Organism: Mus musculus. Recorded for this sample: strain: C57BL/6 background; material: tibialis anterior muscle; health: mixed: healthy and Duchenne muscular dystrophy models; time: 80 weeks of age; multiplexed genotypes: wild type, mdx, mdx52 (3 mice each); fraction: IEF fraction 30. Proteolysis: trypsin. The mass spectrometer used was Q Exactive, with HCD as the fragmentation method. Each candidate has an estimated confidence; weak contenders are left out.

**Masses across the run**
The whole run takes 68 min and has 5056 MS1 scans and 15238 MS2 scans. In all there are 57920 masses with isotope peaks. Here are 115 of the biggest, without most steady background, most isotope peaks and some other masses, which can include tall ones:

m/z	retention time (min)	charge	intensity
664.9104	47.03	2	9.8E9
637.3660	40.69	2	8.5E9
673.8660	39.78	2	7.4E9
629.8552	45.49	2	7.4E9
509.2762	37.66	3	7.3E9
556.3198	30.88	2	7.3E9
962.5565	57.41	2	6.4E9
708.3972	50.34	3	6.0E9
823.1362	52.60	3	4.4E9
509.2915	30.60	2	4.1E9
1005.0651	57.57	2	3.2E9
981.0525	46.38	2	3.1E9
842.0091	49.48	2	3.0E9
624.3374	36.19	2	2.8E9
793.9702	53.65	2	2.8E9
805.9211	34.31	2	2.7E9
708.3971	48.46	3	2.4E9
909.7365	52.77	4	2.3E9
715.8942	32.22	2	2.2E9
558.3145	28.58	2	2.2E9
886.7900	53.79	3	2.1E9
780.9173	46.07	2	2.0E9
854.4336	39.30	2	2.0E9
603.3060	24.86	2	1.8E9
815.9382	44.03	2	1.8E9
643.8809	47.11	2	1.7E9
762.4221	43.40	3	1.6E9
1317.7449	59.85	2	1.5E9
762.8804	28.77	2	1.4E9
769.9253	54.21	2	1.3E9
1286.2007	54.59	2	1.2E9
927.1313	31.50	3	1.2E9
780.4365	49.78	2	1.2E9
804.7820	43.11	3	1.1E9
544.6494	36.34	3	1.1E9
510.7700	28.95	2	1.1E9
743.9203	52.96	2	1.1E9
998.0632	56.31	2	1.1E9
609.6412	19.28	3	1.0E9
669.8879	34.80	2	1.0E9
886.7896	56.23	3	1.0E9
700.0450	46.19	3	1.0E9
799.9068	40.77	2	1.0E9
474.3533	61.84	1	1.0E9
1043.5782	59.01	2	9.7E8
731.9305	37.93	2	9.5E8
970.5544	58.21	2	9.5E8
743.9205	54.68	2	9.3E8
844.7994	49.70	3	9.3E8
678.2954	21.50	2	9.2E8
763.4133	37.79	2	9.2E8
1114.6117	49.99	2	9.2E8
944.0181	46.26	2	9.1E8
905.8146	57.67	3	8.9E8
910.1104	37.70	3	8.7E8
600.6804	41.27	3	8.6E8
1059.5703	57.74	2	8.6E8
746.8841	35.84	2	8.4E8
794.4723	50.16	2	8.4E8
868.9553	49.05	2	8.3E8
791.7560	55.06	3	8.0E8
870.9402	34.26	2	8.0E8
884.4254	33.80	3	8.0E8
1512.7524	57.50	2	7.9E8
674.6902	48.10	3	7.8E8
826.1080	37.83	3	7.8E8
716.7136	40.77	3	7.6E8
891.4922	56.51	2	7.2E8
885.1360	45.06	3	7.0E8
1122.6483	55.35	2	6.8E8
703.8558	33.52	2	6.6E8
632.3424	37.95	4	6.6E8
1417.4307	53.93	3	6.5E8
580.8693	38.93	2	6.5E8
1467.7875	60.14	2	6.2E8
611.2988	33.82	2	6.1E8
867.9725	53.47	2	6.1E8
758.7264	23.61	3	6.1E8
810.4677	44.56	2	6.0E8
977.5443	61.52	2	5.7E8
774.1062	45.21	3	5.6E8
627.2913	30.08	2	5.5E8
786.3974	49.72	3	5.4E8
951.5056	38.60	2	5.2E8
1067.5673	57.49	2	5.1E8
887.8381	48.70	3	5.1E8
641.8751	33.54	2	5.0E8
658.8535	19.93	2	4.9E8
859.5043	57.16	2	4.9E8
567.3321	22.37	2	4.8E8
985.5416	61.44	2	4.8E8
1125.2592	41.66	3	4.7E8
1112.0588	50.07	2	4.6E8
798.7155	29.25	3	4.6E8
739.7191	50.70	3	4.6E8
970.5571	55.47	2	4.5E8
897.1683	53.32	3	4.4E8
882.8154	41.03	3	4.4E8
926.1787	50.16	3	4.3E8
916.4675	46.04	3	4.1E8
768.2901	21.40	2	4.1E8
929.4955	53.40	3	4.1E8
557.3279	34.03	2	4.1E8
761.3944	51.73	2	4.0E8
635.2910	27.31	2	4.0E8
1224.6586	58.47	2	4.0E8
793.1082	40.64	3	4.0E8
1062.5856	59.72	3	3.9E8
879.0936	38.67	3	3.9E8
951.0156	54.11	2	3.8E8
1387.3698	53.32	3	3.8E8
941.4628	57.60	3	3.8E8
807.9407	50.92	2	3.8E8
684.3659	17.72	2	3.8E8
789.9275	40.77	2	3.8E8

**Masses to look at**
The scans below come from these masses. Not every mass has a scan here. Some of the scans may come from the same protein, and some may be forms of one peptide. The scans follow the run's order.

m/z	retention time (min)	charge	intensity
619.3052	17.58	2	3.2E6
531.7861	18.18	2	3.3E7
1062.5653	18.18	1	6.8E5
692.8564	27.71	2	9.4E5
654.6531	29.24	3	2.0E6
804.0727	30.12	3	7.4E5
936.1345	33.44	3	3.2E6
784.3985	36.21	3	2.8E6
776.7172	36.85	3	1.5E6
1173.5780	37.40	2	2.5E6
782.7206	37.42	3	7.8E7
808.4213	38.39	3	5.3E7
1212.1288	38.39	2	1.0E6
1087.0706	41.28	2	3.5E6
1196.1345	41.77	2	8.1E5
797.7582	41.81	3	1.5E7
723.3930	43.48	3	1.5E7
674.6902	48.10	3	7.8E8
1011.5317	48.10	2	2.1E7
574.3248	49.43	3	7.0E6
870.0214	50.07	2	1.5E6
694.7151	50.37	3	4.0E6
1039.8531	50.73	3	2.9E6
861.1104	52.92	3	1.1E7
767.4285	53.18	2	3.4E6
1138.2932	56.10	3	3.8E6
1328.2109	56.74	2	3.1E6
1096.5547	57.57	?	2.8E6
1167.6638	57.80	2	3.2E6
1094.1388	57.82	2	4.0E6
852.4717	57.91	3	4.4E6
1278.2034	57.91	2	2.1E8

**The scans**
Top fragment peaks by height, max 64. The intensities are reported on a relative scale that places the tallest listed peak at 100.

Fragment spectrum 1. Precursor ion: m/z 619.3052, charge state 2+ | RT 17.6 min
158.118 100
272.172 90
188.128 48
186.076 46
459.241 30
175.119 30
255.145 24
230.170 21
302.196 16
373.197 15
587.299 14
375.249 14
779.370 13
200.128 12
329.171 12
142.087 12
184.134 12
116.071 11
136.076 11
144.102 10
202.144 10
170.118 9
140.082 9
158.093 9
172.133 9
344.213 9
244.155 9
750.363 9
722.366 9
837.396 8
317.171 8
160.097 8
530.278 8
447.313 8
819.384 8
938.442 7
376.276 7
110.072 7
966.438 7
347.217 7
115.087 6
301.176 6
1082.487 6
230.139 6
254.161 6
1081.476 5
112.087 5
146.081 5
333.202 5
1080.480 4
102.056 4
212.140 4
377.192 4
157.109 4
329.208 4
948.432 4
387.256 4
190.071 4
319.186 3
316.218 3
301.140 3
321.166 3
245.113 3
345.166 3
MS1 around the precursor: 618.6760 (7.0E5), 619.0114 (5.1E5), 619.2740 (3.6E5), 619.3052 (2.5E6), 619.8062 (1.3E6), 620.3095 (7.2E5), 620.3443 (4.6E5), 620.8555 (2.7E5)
Possible peptides: {"[+229.1629]-NDAGYSEPR": "confident, 99%"}
Protein: Titin (Ttn, A2ASS6)
Peak identities: y1 at 175.119 | y2 at 272.172 | y7 at 779.370 | b1 at 344.213 | b2 at 459.241 | b3 at 530.278 | b4 at 587.299 | b5 at 750.363 | b6 at 837.396 | b7 at 966.438 | y1-H2O at 157.109 | y1-NH3 at 158.093 | y2-H2O at 254.161 | y2-NH3 at 255.145 | b6-H2O at 819.384 | b7-H2O at 948.432 | a1 at 316.218 | a5 at 722.366 | a7 at 938.442 | imm(E) at 102.056 | imm(R-NH3) at 112.087 | imm(Y) at 136.076 | intact tag at 230.170

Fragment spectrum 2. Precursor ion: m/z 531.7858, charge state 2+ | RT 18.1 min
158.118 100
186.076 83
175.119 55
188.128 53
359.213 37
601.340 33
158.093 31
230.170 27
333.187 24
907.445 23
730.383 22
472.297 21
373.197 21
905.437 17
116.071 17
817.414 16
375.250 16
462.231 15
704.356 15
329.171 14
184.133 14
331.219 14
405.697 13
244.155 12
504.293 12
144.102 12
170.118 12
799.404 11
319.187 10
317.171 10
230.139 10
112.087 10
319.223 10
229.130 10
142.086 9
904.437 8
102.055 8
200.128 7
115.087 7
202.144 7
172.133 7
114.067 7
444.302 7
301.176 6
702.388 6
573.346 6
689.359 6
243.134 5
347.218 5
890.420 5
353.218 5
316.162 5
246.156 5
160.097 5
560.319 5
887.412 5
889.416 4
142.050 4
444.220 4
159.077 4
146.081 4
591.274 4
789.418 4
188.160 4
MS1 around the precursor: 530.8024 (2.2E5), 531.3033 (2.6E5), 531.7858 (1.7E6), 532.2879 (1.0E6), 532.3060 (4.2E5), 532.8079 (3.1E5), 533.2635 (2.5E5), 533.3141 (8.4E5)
Possible peptides: {"[+229.1629]-EIEESAR": "confident, 99%"}
Protein: Titin (Ttn, A2ASS6)
Peak identities: y1 at 175.119 | y2 at 246.156 | y3 at 333.187 | y4 at 462.231 | y5 at 591.274 | y6 at 704.356 | b1 at 359.213 | b2 at 472.297 | b3 at 601.340 | b4 at 730.383 | b5 at 817.414 | y1-NH3 at 158.093 | y2-NH3 at 229.130 | y3-NH3 at 316.162 | y4-H2O at 444.220 | b5-H2O at 799.404 | a1 at 331.219 | a2 at 444.302 | a3 at 573.346 | a4 at 702.388 | a5 at 789.418 | imm(E) at 102.055 | imm(R-NH3) at 112.087 | intact tag at 230.170

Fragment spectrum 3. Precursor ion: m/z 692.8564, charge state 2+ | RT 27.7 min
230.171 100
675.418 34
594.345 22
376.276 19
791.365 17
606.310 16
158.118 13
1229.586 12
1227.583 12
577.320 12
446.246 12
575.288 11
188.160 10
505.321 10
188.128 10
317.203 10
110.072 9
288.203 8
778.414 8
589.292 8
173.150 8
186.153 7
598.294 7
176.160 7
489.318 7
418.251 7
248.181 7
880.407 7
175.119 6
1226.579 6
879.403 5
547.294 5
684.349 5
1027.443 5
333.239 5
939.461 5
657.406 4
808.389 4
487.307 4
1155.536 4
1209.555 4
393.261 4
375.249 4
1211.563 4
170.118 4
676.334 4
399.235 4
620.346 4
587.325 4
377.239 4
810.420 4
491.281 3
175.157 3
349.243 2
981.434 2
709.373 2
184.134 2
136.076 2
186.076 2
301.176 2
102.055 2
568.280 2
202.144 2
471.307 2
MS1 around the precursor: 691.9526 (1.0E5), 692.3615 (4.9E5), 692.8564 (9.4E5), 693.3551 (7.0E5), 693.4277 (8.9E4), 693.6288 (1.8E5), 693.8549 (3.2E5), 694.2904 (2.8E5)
Possible peptides: {"[+229.1629]-SEETDW[+31.9898]K[+229.1629]": "fairly confident, 90%"}
Protein: Titin (Ttn, A2ASS6)
Peak identities: y1 at 376.276 | y2 at 594.345 | y3 at 709.373 | y4 at 810.420 | y5 at 939.461 | b1 at 317.203 | b2 at 446.246 | b3 at 575.288 | b4 at 676.334 | b5 at 791.365 | y2-NH3 at 577.320 | a2 at 418.251 | a3 at 547.294 | imm(E) at 102.055 | intact tag at 230.171

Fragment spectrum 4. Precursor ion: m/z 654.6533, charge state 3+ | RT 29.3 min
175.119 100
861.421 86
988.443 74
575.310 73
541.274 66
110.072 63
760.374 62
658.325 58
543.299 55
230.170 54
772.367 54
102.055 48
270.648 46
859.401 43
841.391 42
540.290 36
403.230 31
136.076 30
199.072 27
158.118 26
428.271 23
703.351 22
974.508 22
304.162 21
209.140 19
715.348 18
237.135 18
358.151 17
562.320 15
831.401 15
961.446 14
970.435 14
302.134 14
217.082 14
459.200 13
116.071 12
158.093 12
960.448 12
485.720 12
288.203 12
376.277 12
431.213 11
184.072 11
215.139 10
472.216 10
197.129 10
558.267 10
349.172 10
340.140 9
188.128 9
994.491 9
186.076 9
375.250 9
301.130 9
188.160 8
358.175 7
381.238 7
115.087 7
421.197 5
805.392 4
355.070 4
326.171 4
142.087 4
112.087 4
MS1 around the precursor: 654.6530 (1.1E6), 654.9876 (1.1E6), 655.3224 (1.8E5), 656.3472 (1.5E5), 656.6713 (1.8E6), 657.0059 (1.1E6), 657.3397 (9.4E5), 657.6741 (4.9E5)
Possible peptides: {"[+229.1629]-PTDDGGSEITGYHVER": "confident, 99%"}
Protein: Titin (Ttn, A2ASS6)
Peak identities: y1 at 175.119 | y2 at 304.162 | y3 at 403.230 | y4 at 540.290 | y4^2 at 270.648 | y5 at 703.351 | y6 at 760.374 | y7 at 861.421 | y7^2 at 431.213 | y8 at 974.508 | b2 at 428.271 | b3 at 543.299 | b4 at 658.325 | b5 at 715.348 | b6 at 772.367 | b7 at 859.401 | b8 at 988.443 | y1-NH3 at 158.093 | b7-H2O at 841.391 | b8-H2O at 970.435 | a7 at 831.401 | a8 at 960.448 | int. IT-H2O at 197.129 | int. TD-H2O at 199.072 | int. HV-CO at 209.140 | int. IT at 215.139 | int. TD at 217.082 | int. HV at 237.135 | int. YH at 301.130 | int. GYH at 358.151 | int. TGYH at 459.200 | imm(E) at 102.055 | imm(H) at 110.072 | imm(R-NH3) at 112.087 | imm(Y) at 136.076 | intact tag at 230.170 | a8+i at 961.446

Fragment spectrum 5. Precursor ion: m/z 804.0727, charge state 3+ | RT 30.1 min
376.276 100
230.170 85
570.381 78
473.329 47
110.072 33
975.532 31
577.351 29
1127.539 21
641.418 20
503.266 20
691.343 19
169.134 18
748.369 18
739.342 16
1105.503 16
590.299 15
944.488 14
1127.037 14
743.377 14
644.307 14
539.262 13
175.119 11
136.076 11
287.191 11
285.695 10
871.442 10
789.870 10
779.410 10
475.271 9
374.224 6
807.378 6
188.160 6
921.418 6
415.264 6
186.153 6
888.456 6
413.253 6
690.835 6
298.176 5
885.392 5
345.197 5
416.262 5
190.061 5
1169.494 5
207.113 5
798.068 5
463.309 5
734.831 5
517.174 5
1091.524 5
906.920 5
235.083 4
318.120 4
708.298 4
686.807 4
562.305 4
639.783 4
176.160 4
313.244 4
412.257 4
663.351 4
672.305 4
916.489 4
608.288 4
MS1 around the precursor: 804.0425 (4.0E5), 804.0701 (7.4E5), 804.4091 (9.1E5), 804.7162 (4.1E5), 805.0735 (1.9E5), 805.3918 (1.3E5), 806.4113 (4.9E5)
Possible peptides: {"[+229.1629]-GSESTGPVTC[+57.0215]R[+0.9840]DEYAPPK[+229.1629]": "leaning, 75%"}
Protein: Titin (Ttn, A2ASS6), if the peptide is right
Peak identities: y1 at 376.276 | y2 at 473.329 | y3 at 570.381 | y3^2 at 285.695 | y4 at 641.418 | b1 at 287.191 | b2 at 374.224 | b3 at 503.266 | b4 at 590.299 | b5 at 691.343 | b6 at 748.369 | b8 at 944.488 | b12^2 at 739.342 | b14^2 at 885.392 | y6-NH3 at 916.489 | a3 at 475.271 | a4 at 562.305 | a5 at 663.351 | prec-H2O^3 at 798.068 | int. PVT at 298.176 | int. C[+57.0215]R[+0.9840] at 318.120 | imm(Y) at 136.076 | intact tag at 230.170

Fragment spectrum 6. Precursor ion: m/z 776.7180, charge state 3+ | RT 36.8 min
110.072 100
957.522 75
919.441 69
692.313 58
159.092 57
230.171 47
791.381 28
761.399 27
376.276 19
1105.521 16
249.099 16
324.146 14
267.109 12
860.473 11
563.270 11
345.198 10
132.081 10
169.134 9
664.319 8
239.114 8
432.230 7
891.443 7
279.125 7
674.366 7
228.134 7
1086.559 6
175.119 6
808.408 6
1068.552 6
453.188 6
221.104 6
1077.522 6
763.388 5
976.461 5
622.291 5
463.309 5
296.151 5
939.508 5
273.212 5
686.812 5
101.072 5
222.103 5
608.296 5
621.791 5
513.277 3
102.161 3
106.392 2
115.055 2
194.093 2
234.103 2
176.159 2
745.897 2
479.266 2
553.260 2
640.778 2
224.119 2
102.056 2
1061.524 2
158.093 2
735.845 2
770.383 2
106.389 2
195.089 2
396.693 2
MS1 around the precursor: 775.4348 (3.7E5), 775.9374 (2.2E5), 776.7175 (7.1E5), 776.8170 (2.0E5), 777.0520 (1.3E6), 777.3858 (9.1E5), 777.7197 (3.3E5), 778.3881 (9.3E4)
Possible peptides: {"[+229.1629]-DSMEVQWHEPVSD[-18.0106]GGSK[+229.1629]": "fairly confident, 85%"}
Protein: Titin (Ttn, A2ASS6)
Peak identities: y1 at 376.276 | y2 at 463.309 | y5 at 674.366 | y6 at 761.399 | y7 at 860.473 | y8 at 957.522 | y8^2 at 479.266 | y9 at 1086.559 | b1 at 345.198 | b2 at 432.230 | b3 at 563.270 | b4 at 692.313 | b5 at 791.381 | b6 at 919.441 | b7 at 1105.521 | b8^2 at 621.791 | y8-H2O at 939.508 | y9-H2O at 1068.552 | a4 at 664.319 | a5 at 763.388 | a6 at 891.443 | a7 at 1077.522 | int. VQ at 228.134 | int. HE-CO at 239.114 | int. HE-H2O at 249.099 | int. HE at 267.109 | int. WH-CO at 296.151 | int. WH at 324.146 | int. WHE at 453.188 | imm(Q) at 101.072 | imm(E) at 102.056 | imm(H) at 110.072 | imm(W) at 159.092 | intact tag at 230.171 | b8^2+i at 622.291

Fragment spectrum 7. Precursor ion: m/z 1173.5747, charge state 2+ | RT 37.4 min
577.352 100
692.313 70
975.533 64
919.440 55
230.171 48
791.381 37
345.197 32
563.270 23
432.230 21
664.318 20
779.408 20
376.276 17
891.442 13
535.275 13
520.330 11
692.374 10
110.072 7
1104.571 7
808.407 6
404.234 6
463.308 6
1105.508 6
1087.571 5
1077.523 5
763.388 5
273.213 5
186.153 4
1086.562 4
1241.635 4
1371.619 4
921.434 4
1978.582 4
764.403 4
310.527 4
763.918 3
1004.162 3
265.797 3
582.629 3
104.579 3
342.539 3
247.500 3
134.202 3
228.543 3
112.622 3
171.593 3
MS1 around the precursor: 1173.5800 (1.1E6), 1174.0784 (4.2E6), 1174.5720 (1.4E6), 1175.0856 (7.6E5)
Compared with scan 6, the neutral mass is about 18.00 Da heavier. Shared peaks include that scan's b1, b2, b3, b4, b5, b6, y1 and y2. Moved by the same mass: scan 6's y5 to 692.374, y6 to 779.408, y8 to 975.533, y9 to 1104.571.
Possible peptides: {"[+229.1629]-DSMEVQWHEPVSDGGSK[+229.1629]": "confident, 99%"}
Protein: Titin (Ttn, A2ASS6)
Peak identities: y1 at 376.276 | y2 at 463.308 | y3 at 520.330 | y4 at 577.352 | y5 at 692.374 | y6 at 779.408 | y8 at 975.533 | y9 at 1104.571 | y10 at 1241.635 | b1 at 345.197 | b2 at 432.230 | b3 at 563.270 | b4 at 692.313 | b5 at 791.381 | b6 at 919.440 | b9 at 1371.619 | y9-H2O at 1086.562 | a2 at 404.234 | a3 at 535.275 | a4 at 664.318 | a5 at 763.388 | a6 at 891.442 | imm(H) at 110.072 | intact tag at 230.171 | y9-H2O+i at 1087.571

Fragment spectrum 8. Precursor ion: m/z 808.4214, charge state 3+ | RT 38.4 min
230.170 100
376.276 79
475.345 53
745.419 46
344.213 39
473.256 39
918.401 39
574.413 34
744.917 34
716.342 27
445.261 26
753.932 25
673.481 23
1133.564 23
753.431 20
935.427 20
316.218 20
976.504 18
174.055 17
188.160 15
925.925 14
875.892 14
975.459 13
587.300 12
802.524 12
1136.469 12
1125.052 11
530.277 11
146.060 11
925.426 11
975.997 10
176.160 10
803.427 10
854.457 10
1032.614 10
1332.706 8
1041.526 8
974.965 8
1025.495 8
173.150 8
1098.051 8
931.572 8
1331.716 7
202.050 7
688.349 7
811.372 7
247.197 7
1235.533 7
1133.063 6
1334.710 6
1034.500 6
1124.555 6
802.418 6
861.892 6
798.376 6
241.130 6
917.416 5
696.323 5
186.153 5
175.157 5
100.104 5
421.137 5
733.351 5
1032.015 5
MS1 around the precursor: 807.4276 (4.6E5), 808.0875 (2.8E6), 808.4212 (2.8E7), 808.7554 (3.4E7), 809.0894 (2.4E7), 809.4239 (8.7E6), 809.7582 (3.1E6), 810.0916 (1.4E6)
Possible peptides: {"[+229.1629]-NEGGESDW[+31.9898]VRTEEVVVK[+229.1629]": "fairly confident, 90%"}
Protein: Titin (Ttn, A2ASS6)
Peak identities: y1 at 376.276 | y2 at 475.345 | y3 at 574.413 | y4 at 673.481 | y5 at 802.524 | y6 at 931.572 | y7 at 1032.614 | y10^2 at 753.431 | y12^2 at 854.457 | y15^2 at 975.997 | b1 at 344.213 | b2 at 473.256 | b3 at 530.277 | b4 at 587.300 | b5 at 716.342 | b7 at 918.401 | b8 at 1136.469 | b9 at 1235.533 | b10^2 at 696.323 | b12^2 at 811.372 | b13^2 at 875.892 | b14^2 at 925.426 | b15^2 at 974.965 | y10-NH3^2 at 744.917 | y16-NH3^2 at 1032.015 | a1 at 316.218 | a2 at 445.261 | a5 at 688.349 | prec-H2O^3 at 802.418 | int. SDW[+31.9898] at 421.137 | intact tag at 230.170 | y10-NH3^2+i at 745.419 | y10^2+i at 753.932 | b14^2+i at 925.925 | b15^2+i at 975.459 | y15^2+i at 976.504

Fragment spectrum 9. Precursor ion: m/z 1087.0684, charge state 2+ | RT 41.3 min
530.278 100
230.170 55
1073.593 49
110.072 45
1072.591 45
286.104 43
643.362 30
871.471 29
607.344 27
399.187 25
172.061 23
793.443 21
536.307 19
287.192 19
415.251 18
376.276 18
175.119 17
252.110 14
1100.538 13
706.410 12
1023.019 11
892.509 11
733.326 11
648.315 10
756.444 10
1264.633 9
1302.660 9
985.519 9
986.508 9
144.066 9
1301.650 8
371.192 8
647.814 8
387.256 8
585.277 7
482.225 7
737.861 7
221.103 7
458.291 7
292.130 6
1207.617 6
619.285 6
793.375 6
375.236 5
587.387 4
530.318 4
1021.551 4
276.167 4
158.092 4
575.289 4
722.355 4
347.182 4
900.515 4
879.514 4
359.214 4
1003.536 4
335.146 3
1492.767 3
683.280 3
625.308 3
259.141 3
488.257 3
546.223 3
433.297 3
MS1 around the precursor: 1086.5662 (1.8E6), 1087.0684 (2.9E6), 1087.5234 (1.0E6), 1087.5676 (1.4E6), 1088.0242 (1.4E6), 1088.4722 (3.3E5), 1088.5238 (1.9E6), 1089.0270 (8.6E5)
Possible peptides: {"[+229.1629]-GQDLIDNN[+0.9840]GHYQVIVTR picked at isotope +1": "fairly confident, 90%"}
Protein: Titin (Ttn, A2ASS6)
Peak identities: y1 at 175.119 | y2 at 276.167 | y3 at 375.236 | y5 at 587.387 | y9 at 1072.591 | y11 at 1301.650 | b1 at 287.192 | b2 at 415.251 | b3 at 530.278 | b4 at 643.362 | b5 at 756.444 | b6 at 871.471 | b7 at 985.519 | b8 at 1100.538 | b10^2 at 647.814 | b12^2 at 793.375 | y1-NH3 at 158.092 | y2-NH3 at 259.141 | a2 at 387.256 | int. YQ at 292.130 | imm(H) at 110.072 | intact tag at 230.170 | b10^2+i at 648.315 | y9+i at 1073.593 | y11+i at 1302.660

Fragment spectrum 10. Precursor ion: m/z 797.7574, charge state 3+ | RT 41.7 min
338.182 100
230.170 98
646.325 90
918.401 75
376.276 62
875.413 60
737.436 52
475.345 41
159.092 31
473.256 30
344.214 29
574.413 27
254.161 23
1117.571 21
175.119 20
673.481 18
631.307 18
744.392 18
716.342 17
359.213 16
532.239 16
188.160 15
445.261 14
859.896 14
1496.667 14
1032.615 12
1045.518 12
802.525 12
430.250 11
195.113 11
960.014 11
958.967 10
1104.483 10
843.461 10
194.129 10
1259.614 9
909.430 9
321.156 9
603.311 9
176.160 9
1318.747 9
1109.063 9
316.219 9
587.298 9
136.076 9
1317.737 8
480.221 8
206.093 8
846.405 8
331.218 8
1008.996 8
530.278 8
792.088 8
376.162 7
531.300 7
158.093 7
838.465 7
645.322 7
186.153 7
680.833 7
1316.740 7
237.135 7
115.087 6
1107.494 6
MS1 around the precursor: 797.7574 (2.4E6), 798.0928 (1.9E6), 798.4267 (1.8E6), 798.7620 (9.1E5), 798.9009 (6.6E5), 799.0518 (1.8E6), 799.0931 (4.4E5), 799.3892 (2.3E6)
Against scan 8, the neutral mass is about 31.99 Da lighter. Recurring here: scan 8's b5, b7, y1, y2, y3, y4, y5 and y7. Moved by the same mass, divided by the ion's charge: scan 8's b8 to 1104.483, b13^2 to 859.896, b14^2 to 909.430, b15^2 to 958.967, y10^2 to 737.436.
Possible peptides: {"[+229.1629]-NEGGESDWVRTEEVVVK[+229.1629]": "confident, 99%"}
Protein: Titin (Ttn, A2ASS6)
Peak identities: y1 at 376.276 | y2 at 475.345 | y3 at 574.413 | y4 at 673.481 | y5 at 802.525 | y7 at 1032.615 | y10^2 at 737.436 | y12^2 at 838.465 | y15^2 at 960.014 | b1 at 344.214 | b2 at 473.256 | b3 at 530.278 | b4 at 587.298 | b5 at 716.342 | b7 at 918.401 | b8 at 1104.483 | b13^2 at 859.896 | b14^2 at 909.430 | b15^2 at 958.967 | a1 at 316.219 | a2 at 445.261 | prec-NH3^3 at 792.088 | imm(W) at 159.092 | intact tag at 230.170

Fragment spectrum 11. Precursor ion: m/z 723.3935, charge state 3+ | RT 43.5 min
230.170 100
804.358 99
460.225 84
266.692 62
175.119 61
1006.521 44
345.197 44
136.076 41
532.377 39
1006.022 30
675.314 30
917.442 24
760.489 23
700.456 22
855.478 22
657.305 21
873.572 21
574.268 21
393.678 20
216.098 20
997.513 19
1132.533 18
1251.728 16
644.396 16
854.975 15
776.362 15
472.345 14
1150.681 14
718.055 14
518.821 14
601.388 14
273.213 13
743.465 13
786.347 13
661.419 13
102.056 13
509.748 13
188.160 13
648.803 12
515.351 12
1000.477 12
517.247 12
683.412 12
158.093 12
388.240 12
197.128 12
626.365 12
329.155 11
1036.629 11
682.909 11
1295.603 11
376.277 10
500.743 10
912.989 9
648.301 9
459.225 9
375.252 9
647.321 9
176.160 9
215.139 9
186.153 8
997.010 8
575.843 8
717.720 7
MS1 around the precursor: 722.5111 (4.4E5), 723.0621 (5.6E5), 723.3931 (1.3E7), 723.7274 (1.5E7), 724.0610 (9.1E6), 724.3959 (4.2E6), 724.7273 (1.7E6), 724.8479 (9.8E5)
Possible peptides: {"[+229.1629]-DDGGTEITNYIVEK[+229.1629]R": "confident, 99%"}
Protein: Titin (Ttn, A2ASS6)
Peak identities: y1 at 175.119 | y2 at 532.377 | y2^2 at 266.692 | y3 at 661.419 | y4 at 760.489 | y5 at 873.572 | y6 at 1036.629 | y6^2 at 518.821 | y7 at 1150.681 | y7^2 at 575.843 | y8 at 1251.728 | y8^2 at 626.365 | y9^2 at 682.909 | y13^2 at 854.975 | b1 at 345.197 | b2 at 460.225 | b3 at 517.247 | b4 at 574.268 | b5 at 675.314 | b6 at 804.358 | b7 at 917.442 | b9 at 1132.533 | b10 at 1295.603 | y1-NH3 at 158.093 | y2-NH3 at 515.351 | y3-NH3 at 644.396 | y4-NH3 at 743.465 | b5-H2O at 657.305 | b6-H2O at 786.347 | b8-H2O at 1000.477 | a5 at 647.321 | a6 at 776.362 | prec-NH3^3 at 717.720 | int. IT-H2O at 197.128 | int. IT at 215.139 | int. TN at 216.098 | imm(E) at 102.056 | imm(Y) at 136.076 | intact tag at 230.170 | y9^2+i at 683.412 | prec-NH3^3+i at 718.055 | y13^2+i at 855.478

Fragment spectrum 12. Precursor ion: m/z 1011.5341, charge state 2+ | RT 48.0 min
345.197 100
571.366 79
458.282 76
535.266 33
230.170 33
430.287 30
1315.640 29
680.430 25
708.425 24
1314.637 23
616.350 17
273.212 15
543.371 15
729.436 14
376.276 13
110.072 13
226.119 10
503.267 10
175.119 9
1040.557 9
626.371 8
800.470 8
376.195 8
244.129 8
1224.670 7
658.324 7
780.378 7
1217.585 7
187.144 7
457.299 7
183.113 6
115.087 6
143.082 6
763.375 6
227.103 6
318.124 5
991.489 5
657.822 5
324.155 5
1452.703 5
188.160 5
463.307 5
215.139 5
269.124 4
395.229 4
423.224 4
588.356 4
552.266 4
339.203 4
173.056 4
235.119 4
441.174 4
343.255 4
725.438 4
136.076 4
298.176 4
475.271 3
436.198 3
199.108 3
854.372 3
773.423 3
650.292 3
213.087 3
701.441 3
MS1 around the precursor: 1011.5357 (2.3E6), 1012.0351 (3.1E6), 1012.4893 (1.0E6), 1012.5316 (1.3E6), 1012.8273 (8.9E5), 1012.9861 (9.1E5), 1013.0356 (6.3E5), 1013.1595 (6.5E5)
Possible peptides: {"[+229.1629]-DILHPPEVELDVTC[+57.0215]R": "confident, 99%"}
Protein: Titin (Ttn, A2ASS6)
Peak identities: y1 at 175.119 | y3 at 436.198 | y4 at 535.266 | y5 at 650.292 | y6 at 763.375 | y8 at 991.489 | y10 at 1217.585 | y11 at 1314.637 | y11^2 at 657.822 | b1 at 345.197 | b2 at 458.282 | b3 at 571.366 | b4 at 708.425 | y2-NH3 at 318.124 | a2 at 430.287 | a3 at 543.371 | a4 at 680.430 | int. PE-CO at 199.108 | int. PE at 227.103 | int. HP at 235.119 | int. PPE at 324.155 | int. PPEV at 423.224 | int. PPEVE at 552.266 | imm(H) at 110.072 | intact tag at 230.170 | y11^2+i at 658.324 | y11+i at 1315.640

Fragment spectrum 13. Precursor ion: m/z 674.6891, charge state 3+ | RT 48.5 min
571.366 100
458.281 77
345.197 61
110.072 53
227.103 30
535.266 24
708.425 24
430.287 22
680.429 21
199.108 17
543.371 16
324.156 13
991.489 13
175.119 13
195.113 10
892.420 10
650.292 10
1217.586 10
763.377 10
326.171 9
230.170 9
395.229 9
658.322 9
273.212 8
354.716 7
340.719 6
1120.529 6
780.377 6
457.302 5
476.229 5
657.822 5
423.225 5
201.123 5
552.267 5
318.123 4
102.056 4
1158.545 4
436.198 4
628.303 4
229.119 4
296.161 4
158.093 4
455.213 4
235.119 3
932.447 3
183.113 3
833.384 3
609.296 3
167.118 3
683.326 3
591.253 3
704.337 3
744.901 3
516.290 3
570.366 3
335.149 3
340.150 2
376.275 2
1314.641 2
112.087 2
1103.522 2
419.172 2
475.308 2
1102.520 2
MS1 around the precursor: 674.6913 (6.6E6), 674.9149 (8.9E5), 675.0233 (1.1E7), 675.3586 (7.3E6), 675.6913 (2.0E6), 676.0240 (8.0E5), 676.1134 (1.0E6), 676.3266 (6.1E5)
Same neutral mass as scan 12, at another charge. Shared peaks include that scan's y3, y4, y5, y6, y8, y10, y11 and y11^2.
Possible peptides: {"[+229.1629]-DILHPPEVELDVTC[+57.0215]R": "confident, 99%"}
Protein: Titin (Ttn, A2ASS6)
Peak identities: y1 at 175.119 | y2 at 335.149 | y3 at 436.198 | y4 at 535.266 | y5 at 650.292 | y6 at 763.377 | y7 at 892.420 | y8 at 991.489 | y9 at 1120.529 | y10 at 1217.586 | y10^2 at 609.296 | y11 at 1314.641 | y11^2 at 657.822 | b1 at 345.197 | b2 at 458.281 | b3 at 571.366 | b4 at 708.425 | b4^2 at 354.716 | b7^2 at 516.290 | y1-NH3 at 158.093 | y2-NH3 at 318.123 | y3-NH3 at 419.172 | y9-H2O at 1102.520 | a2 at 430.287 | a3 at 543.371 | a4 at 680.429 | int. PP-CO at 167.118 | int. VT-H2O at 183.113 | int. PP at 195.113 | int. PE-CO at 199.108 | int. VT at 201.123 | int. PE at 227.103 | int. EV at 229.119 | int. HP at 235.119 | int. PPE at 324.156 | int. PEV at 326.171 | int. PPEV at 423.225 | int. PEVE at 455.213 | int. PPEVE at 552.267 | int. PEVELD at 683.326 | imm(E) at 102.056 | imm(H) at 110.072 | imm(R-NH3) at 112.087 | intact tag at 230.170 | y9-H2O+i at 1103.522

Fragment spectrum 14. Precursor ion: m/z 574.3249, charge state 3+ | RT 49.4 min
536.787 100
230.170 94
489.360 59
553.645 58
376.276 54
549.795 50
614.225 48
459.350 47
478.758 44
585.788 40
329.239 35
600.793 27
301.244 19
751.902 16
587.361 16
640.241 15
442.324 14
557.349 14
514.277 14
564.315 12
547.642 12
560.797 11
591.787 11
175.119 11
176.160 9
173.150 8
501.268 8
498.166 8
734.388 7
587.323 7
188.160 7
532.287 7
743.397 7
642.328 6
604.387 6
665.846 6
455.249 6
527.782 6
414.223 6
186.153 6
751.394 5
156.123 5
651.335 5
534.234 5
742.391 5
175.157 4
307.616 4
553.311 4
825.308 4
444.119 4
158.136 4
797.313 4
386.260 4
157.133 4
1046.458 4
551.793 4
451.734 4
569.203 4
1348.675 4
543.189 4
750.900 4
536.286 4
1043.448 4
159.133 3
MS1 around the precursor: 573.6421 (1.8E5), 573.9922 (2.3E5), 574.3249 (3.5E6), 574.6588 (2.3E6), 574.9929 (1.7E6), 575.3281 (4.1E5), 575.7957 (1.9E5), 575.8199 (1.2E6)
Possible peptides: {"[+229.1629]-VLDTPGPVADLK[+229.1629] + a calcium ion in place of two protons (+37.947 Da) (site open)": "fairly confident, 90%"}
Protein: Titin (Ttn, A2ASS6)
Peak identities: y1 at 376.276 | y2 at 489.360 | y3 at 642.328 | y6^2 at 455.249 | y8^2 at 532.287 | b1 at 329.239 | b2 at 442.324 | b3 at 557.349 | a1 at 301.244 | intact tag at 230.170

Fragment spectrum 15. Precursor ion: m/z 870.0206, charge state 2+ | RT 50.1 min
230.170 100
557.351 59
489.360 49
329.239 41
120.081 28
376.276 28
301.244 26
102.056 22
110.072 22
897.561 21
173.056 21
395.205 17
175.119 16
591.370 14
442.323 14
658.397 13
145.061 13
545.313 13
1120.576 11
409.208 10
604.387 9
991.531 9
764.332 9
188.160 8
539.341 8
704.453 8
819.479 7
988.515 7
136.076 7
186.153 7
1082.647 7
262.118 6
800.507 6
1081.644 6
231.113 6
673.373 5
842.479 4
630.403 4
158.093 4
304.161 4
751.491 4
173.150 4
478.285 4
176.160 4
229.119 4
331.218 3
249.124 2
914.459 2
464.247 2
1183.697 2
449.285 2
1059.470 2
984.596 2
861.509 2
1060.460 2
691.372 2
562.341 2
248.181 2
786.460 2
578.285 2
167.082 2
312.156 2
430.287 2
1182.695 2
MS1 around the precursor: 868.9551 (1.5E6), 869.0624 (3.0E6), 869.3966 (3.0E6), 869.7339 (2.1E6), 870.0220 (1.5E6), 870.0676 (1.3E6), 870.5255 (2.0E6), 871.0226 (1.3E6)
Possible peptides: {"[+229.1629]-VLDTPSPPVN[+0.9840]LK[+229.1629]": "confident, 99%"}
Protein: Titin (Ttn, A2ASS6)
Peak identities: y1 at 376.276 | y2 at 489.360 | y3 at 604.387 | y5 at 800.507 | y6 at 897.561 | y6^2 at 449.285 | y7 at 984.596 | y8 at 1081.644 | y9 at 1182.695 | b1 at 329.239 | b2 at 442.323 | b3 at 557.351 | b4 at 658.397 | b6 at 842.479 | b3-H2O at 539.341 | a1 at 301.244 | a4 at 630.403 | prec-NH3^2 at 861.509 | int. LD at 229.119 | int. PVN[+0.9840] at 312.156 | int. PPVN[+0.9840] at 409.208 | intact tag at 230.170 | y8+i at 1082.647 | y9+i at 1183.697

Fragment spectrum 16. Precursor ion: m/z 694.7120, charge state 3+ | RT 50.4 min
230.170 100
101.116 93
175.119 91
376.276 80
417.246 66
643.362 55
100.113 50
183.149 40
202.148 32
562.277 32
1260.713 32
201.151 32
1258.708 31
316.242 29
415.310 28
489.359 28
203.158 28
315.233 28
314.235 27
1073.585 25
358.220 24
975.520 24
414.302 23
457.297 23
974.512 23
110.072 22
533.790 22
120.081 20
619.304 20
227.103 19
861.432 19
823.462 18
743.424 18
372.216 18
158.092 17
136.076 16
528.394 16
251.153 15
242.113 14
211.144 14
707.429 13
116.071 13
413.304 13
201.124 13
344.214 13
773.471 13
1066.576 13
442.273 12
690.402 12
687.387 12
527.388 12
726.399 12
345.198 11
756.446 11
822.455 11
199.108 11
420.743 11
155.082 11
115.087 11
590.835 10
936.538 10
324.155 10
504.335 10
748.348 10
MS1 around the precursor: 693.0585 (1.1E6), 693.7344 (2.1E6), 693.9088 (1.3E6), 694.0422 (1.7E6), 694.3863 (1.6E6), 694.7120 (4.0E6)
Possible peptides: {"[+229.1629]-DRLEPPELILDANMAR": "fairly confident, 90%"}
Protein: Titin (Ttn, A2ASS6)
Peak identities: y1 at 175.119 | y5 at 562.277 | b1 at 345.198 | b2^2 at 251.153 | b4 at 743.424 | b4^2 at 372.216 | b5^2 at 420.743 | b7 at 1066.576 | b7^2 at 533.790 | y1-NH3 at 158.092 | b4-NH3 at 726.399 | intact tag at 230.170

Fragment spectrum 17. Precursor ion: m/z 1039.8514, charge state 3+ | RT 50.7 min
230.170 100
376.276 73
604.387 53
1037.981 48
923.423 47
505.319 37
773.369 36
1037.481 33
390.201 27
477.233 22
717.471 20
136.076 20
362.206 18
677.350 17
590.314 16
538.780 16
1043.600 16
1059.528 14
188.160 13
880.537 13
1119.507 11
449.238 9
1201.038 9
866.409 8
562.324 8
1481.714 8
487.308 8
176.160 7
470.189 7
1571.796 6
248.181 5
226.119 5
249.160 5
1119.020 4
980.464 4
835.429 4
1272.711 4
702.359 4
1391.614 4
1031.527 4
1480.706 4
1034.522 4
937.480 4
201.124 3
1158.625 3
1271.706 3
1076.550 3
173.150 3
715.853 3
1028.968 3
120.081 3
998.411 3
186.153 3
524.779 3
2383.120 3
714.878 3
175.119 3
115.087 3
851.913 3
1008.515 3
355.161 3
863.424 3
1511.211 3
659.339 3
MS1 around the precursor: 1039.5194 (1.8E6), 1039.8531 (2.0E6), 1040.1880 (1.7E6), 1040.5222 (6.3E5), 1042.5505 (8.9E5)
Possible peptides: {"[+229.1629]-C[+57.0215]SLSWGRPQEDGGADIDYYIVEK[+229.1629] picked at isotope +1": "fairly confident, 85%"}
Protein: Titin (Ttn, A2ASS6)
Peak identities: y1 at 376.276 | y2 at 505.319 | y3 at 604.387 | y4 at 717.471 | y5 at 880.537 | y6 at 1043.600 | y7 at 1158.625 | y8 at 1271.706 | b1 at 390.201 | b2 at 477.233 | b3 at 590.314 | b4 at 677.350 | b5 at 863.424 | b7 at 1076.550 | b7^2 at 538.780 | b10^2 at 715.853 | b11^2 at 773.369 | b15^2 at 923.423 | b17^2 at 1037.481 | b18^2 at 1119.020 | y2-H2O at 487.308 | b4-H2O at 659.339 | b7-NH3 at 1059.528 | b17-NH3^2 at 1028.968 | a1 at 362.206 | a2 at 449.238 | a3 at 562.324 | a5 at 835.429 | int. SL at 201.124 | int. PQ at 226.119 | int. PQE at 355.161 | int. PQED at 470.189 | imm(Y) at 136.076 | intact tag at 230.170 | b17^2+i at 1037.981 | y8+i at 1272.711

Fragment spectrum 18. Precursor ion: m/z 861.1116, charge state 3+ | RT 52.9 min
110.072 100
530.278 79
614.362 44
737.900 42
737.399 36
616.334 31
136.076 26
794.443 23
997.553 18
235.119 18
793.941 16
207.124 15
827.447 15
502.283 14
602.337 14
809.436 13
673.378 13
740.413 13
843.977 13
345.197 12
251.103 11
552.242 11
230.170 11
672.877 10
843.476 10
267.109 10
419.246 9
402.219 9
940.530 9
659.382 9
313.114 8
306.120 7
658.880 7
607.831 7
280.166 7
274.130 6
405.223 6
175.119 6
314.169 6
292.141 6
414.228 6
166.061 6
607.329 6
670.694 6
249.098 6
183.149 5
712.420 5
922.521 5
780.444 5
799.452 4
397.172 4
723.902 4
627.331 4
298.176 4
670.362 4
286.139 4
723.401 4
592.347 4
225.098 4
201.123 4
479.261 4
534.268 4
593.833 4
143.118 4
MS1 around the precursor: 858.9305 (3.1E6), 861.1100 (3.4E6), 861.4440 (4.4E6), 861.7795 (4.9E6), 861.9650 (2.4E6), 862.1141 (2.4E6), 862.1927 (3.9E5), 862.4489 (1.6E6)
Possible peptides: {"[+229.1629]-DGQPLSLGPHIEIVHEGLDYY": "confident, 99%"}
Protein: Titin (Ttn, A2ASS6)
Peak identities: b1 at 345.197 | b2 at 402.219 | b3 at 530.278 | b4 at 627.331 | b5 at 740.413 | b6 at 827.447 | b7 at 940.530 | b8 at 997.553 | b10^2 at 616.334 | b11^2 at 672.877 | b12^2 at 737.399 | b13^2 at 793.941 | b14^2 at 843.476 | b6-H2O at 809.436 | b7-H2O at 922.521 | b10-H2O^2 at 607.329 | a3 at 502.283 | a5 at 712.420 | a6 at 799.452 | int. LS at 201.123 | int. PH-CO at 207.124 | int. PH at 235.119 | int. HE-H2O at 249.098 | int. HE at 267.109 | int. PLS-H2O at 280.166 | int. GLD at 286.139 | int. GPH at 292.141 | int. PLS at 298.176 | int. LGPH at 405.223 | int. EIVH at 479.261 | imm(H) at 110.072 | imm(Y) at 136.076 | intact tag at 230.170 | b10-H2O^2+i at 607.831 | b11^2+i at 673.378 | b12^2+i at 737.900 | b13^2+i at 794.443 | b14^2+i at 843.977

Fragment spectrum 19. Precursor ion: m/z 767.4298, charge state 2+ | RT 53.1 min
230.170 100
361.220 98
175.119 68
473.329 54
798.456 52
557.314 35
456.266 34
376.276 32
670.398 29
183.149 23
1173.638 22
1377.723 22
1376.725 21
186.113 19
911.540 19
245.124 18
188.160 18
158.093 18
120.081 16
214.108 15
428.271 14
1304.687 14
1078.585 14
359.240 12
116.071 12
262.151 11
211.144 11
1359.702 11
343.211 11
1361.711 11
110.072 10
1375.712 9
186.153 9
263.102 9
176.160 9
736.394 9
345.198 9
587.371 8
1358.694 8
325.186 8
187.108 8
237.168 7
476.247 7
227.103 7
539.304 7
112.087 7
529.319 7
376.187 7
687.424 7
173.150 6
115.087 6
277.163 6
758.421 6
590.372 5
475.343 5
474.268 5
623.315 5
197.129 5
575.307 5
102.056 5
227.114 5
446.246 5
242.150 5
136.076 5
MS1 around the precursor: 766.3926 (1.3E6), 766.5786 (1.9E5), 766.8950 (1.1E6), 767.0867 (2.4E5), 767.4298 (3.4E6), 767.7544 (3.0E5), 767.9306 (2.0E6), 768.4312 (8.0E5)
Possible peptides: {"[+229.1629]-PETLQIFDVSR": "confident, 99%"}
Protein: Titin (Ttn, A2ASS6)
Peak identities: y1 at 175.119 | y2 at 262.151 | y3 at 361.220 | y4 at 476.247 | y5 at 623.315 | y6 at 736.394 | y9 at 1078.585 | b2 at 456.266 | b3 at 557.314 | b4 at 670.398 | b5 at 798.456 | b6 at 911.540 | b8 at 1173.638 | y1-NH3 at 158.093 | y2-NH3 at 245.124 | y3-H2O at 343.211 | b3-H2O at 539.304 | a2 at 428.271 | a3 at 529.319 | prec-H2O^2 at 758.421 | int. VS at 187.108 | int. LQ at 242.150 | int. FD at 263.102 | int. IFD at 376.187 | imm(E) at 102.056 | imm(R-NH3) at 112.087 | imm(F) at 120.081 | intact tag at 230.170

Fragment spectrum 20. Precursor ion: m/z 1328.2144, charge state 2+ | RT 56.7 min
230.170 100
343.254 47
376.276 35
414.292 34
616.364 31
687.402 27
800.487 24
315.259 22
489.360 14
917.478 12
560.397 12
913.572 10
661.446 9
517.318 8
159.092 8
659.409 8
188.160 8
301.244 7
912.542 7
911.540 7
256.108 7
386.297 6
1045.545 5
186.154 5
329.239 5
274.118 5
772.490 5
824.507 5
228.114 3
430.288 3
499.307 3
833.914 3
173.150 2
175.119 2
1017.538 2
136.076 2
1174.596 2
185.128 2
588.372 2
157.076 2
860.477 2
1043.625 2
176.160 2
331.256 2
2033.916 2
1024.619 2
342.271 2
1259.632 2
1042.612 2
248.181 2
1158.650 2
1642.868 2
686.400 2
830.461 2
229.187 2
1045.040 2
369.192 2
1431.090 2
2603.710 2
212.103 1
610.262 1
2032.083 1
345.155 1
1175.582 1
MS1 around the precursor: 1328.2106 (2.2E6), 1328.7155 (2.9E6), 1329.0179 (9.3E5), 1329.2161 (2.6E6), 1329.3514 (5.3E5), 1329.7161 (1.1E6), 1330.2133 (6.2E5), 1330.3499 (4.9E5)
Possible peptides: {"[+229.1629]-LAW[+15.9949]ALIEDNC[+57.0215]EALSYTAIK[+229.1629]": "leaning, 75%"}
Protein: Titin (Ttn, A2ASS6), if the peptide is right
Peak identities: y1 at 376.276 | y2 at 489.360 | y3 at 560.397 | y4 at 661.446 | y5 at 824.507 | y6 at 911.540 | y7 at 1024.619 | b1 at 343.254 | b2 at 414.292 | b3 at 616.364 | b4 at 687.402 | b5 at 800.487 | b6 at 913.572 | b7 at 1042.612 | a1 at 315.259 | a2 at 386.297 | a3 at 588.372 | a4 at 659.409 | a5 at 772.490 | int. AL at 185.128 | int. AW[+15.9949] at 274.118 | int. AW[+15.9949]A at 345.155 | imm(Y) at 136.076 | imm(W) at 159.092 | intact tag at 230.170 | y6+i at 912.542 | b7+i at 1043.625

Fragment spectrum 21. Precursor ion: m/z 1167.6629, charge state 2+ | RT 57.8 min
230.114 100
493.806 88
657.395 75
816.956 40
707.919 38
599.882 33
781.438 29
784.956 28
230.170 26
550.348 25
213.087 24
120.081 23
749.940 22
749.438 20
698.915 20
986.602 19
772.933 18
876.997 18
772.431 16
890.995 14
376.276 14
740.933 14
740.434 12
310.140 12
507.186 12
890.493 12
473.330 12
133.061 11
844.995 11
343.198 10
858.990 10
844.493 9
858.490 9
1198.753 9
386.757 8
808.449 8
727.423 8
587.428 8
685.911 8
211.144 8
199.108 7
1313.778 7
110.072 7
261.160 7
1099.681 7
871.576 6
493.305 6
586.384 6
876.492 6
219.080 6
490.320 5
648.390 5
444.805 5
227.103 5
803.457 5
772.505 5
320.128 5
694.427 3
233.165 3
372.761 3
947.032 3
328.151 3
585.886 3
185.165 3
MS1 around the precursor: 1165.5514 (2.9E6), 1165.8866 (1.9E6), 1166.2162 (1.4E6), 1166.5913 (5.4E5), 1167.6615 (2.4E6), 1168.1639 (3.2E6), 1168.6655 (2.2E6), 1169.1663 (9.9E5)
Possible peptides: {"[+229.1629]-K[+229.1629]GQVDLVDTM[+15.9949]AFLVIPN": "confident, 99%"}
Protein: Titin (Ttn, A2ASS6)
Peak identities: y1 at 133.061 | y2 at 230.114 | y3 at 343.198 | b1 at 587.428 | b3 at 772.505 | b4 at 871.576 | b5 at 986.602 | b6 at 1099.681 | b7 at 1198.753 | b8 at 1313.778 | b8^2 at 657.395 | b9^2 at 707.919 | b10^2 at 781.438 | b11^2 at 816.956 | b12^2 at 890.493 | b13^2 at 947.032 | y2-NH3 at 213.087 | b8-H2O^2 at 648.390 | b9-H2O^2 at 698.915 | b10-H2O^2 at 772.431 | b11-NH3^2 at 808.449 | int. IP at 211.144 | int. M[+15.9949]A at 219.080 | int. FL-CO at 233.165 | int. FL at 261.160 | int. TM[+15.9949]A at 320.128 | imm(F) at 120.081 | intact tag at 230.170 | b10-H2O^2+i at 772.933 | b12^2+i at 890.995

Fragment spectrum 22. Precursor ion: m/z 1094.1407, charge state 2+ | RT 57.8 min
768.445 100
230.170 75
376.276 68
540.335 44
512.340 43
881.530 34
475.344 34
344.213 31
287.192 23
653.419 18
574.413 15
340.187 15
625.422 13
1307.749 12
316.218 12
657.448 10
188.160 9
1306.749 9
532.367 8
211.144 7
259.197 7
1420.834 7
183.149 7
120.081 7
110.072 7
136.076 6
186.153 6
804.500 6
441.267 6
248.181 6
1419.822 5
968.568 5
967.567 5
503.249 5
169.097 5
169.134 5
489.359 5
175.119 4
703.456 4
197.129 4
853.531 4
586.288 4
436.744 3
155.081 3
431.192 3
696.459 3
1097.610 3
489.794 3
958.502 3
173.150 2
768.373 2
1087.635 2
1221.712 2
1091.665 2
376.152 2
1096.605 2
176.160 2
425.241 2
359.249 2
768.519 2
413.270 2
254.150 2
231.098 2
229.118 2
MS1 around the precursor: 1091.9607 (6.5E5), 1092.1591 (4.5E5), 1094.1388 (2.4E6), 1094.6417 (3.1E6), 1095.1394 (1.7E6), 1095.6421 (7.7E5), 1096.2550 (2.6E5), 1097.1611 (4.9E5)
Possible peptides: {"[+229.1629]-GGPVIDLPLEYTEVVK[+229.1629]": "confident, 99%"}
Protein: Titin (Ttn, A2ASS6)
Peak identities: y1 at 376.276 | y2 at 475.344 | y3 at 574.413 | y4 at 703.456 | y5 at 804.500 | y6 at 967.567 | y7 at 1096.605 | y9 at 1306.749 | y10 at 1419.822 | b1 at 287.192 | b2 at 344.213 | b3 at 441.267 | b4 at 540.335 | b5 at 653.419 | b6 at 768.445 | b7 at 881.530 | b9 at 1091.665 | y1-NH3 at 359.249 | a1 at 259.197 | a2 at 316.218 | a3 at 413.270 | a4 at 512.340 | a5 at 625.422 | a7 at 853.531 | int. GP at 155.081 | int. PV-CO at 169.134 | int. LP-CO at 183.149 | int. PV at 197.129 | int. LP at 211.144 | int. ID at 229.118 | int. TE at 231.098 | int. GPV at 254.150 | int. PLE at 340.187 | int. PVID at 425.241 | int. PLEY at 503.249 | imm(Y) at 136.076 | intact tag at 230.170 | y6+i at 968.568 | y7+i at 1097.610 | y9+i at 1307.749 | y10+i at 1420.834

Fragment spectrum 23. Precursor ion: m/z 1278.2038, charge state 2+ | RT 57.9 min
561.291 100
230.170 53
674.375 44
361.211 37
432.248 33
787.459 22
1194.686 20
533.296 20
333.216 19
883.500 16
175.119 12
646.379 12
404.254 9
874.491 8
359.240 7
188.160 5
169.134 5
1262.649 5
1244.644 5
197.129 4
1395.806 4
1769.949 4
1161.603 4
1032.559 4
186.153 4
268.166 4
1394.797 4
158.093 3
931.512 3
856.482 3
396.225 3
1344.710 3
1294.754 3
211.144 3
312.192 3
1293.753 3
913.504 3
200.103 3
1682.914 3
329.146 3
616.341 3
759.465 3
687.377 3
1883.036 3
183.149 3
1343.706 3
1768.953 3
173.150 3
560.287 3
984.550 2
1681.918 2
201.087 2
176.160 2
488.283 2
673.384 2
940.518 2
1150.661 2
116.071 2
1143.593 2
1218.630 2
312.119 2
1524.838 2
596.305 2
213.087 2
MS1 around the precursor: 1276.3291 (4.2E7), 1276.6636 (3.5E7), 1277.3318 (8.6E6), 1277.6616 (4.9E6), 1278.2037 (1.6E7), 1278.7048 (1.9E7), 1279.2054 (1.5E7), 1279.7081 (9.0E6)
Possible peptides: {"[+229.1629]-MAEILSGTETVPLTPVAQEALR": "confident, 99%"}
Protein: Titin (Ttn, A2ASS6)
Peak identities: y1 at 175.119 | y3 at 359.240 | y4 at 488.283 | y5 at 616.341 | y6 at 687.377 | y8 at 883.500 | y9 at 984.550 | y11 at 1194.686 | y12 at 1293.753 | y13 at 1394.797 | y16 at 1681.918 | y17 at 1768.953 | b1 at 361.211 | b2 at 432.248 | b3 at 561.291 | b4 at 674.375 | b5 at 787.459 | b6 at 874.491 | b7 at 931.512 | b8 at 1032.559 | b9 at 1161.603 | b10 at 1262.649 | b15 at 1769.949 | y1-NH3 at 158.093 | b6-H2O at 856.482 | b7-H2O at 913.504 | b9-H2O at 1143.593 | b10-H2O at 1244.644 | b11-H2O at 1343.706 | a1 at 333.216 | a2 at 404.254 | a3 at 533.296 | a4 at 646.379 | a5 at 759.465 | int. VP-CO at 169.134 | int. PL-CO at 183.149 | int. VP at 197.129 | int. AQ at 200.103 | int. AE at 201.087 | int. PL at 211.144 | int. PVA at 268.166 | int. PLT at 312.192 | int. AQE at 329.146 | int. PVAQ at 396.225 | int. PVAQEA at 596.305 | intact tag at 230.170 | y12+i at 1294.754 | b11-H2O+i at 1344.710 | y13+i at 1395.806 | y16+i at 1682.914

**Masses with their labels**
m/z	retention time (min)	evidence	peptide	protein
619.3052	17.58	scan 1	[+229.1629]-NDAGYSEPR	Ttn
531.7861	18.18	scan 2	[+229.1629]-EIEESAR	Ttn
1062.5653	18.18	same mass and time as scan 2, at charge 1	[+229.1629]-EIEESAR	Ttn
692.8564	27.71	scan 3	[+229.1629]-SEETDW[+31.9898]K[+229.1629]	Ttn
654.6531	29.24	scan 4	[+229.1629]-PTDDGGSEITGYHVER	Ttn
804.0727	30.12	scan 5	[+229.1629]-GSESTGPVTC[+57.0215]R[+0.9840]DEYAPPK[+229.1629] (uncertain)	Ttn, if the peptide is right
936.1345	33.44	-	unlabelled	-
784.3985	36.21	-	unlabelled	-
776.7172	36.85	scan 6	[+229.1629]-DSMEVQWHEPVSD[-18.0106]GGSK[+229.1629]	Ttn
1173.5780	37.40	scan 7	[+229.1629]-DSMEVQWHEPVSDGGSK[+229.1629]	Ttn
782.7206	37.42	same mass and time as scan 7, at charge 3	[+229.1629]-DSMEVQWHEPVSDGGSK[+229.1629]	Ttn
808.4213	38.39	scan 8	[+229.1629]-NEGGESDW[+31.9898]VRTEEVVVK[+229.1629]	Ttn
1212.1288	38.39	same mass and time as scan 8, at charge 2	[+229.1629]-NEGGESDW[+31.9898]VRTEEVVVK[+229.1629]	Ttn
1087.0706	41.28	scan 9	[+229.1629]-GQDLIDNN[+0.9840]GHYQVIVTR picked at isotope +1	Ttn
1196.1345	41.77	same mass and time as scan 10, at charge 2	[+229.1629]-NEGGESDWVRTEEVVVK[+229.1629]	Ttn
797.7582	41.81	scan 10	[+229.1629]-NEGGESDWVRTEEVVVK[+229.1629]	Ttn
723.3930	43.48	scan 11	[+229.1629]-DDGGTEITNYIVEK[+229.1629]R	Ttn
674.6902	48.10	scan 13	[+229.1629]-DILHPPEVELDVTC[+57.0215]R	Ttn
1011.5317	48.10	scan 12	[+229.1629]-DILHPPEVELDVTC[+57.0215]R	Ttn
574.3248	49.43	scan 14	[+229.1629]-VLDTPGPVADLK[+229.1629] with a calcium ion in place of two protons (+37.947 Da) (unlocalised)	Ttn
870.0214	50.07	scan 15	[+229.1629]-VLDTPSPPVN[+0.9840]LK[+229.1629]	Ttn
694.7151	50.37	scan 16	[+229.1629]-DRLEPPELILDANMAR	Ttn
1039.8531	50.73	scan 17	[+229.1629]-C[+57.0215]SLSWGRPQEDGGADIDYYIVEK[+229.1629] picked at isotope +1	Ttn
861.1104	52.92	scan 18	[+229.1629]-DGQPLSLGPHIEIVHEGLDYY	Ttn
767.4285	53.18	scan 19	[+229.1629]-PETLQIFDVSR	Ttn
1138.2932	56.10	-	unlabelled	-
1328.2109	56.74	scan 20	[+229.1629]-LAW[+15.9949]ALIEDNC[+57.0215]EALSYTAIK[+229.1629] (uncertain)	Ttn, if the peptide is right
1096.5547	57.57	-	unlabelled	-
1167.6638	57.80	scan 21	[+229.1629]-K[+229.1629]GQVDLVDTM[+15.9949]AFLVIPN	Ttn
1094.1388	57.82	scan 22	[+229.1629]-GGPVIDLPLEYTEVVK[+229.1629]	Ttn
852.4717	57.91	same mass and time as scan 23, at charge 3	[+229.1629]-MAEILSGTETVPLTPVAQEALR	Ttn
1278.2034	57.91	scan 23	[+229.1629]-MAEILSGTETVPLTPVAQEALR	Ttn

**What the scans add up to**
- Scans 1, 2, 3, 4, 6, 7, 8, 9, 10, 11, 12, 13, 14, 15, 16, 17, 18, 19, 21, 22 and 23: 18 peptides of Titin (Ttn, A2ASS6). These scans cover residues 19000-19015, 19690-19704, 19968-19984, 20440-20456, 20484-20495, 22384-22399, 24144-24160, 24819-24830, 25454-25460, 27689-27711, 27914-27920, 28657-28672, 30411-30419, 30556-30570, 31724-31734, 32853-32869, 33619-33639 and 33703-33724 of its 35213 residues. Scans 5 and 20 may belong here too.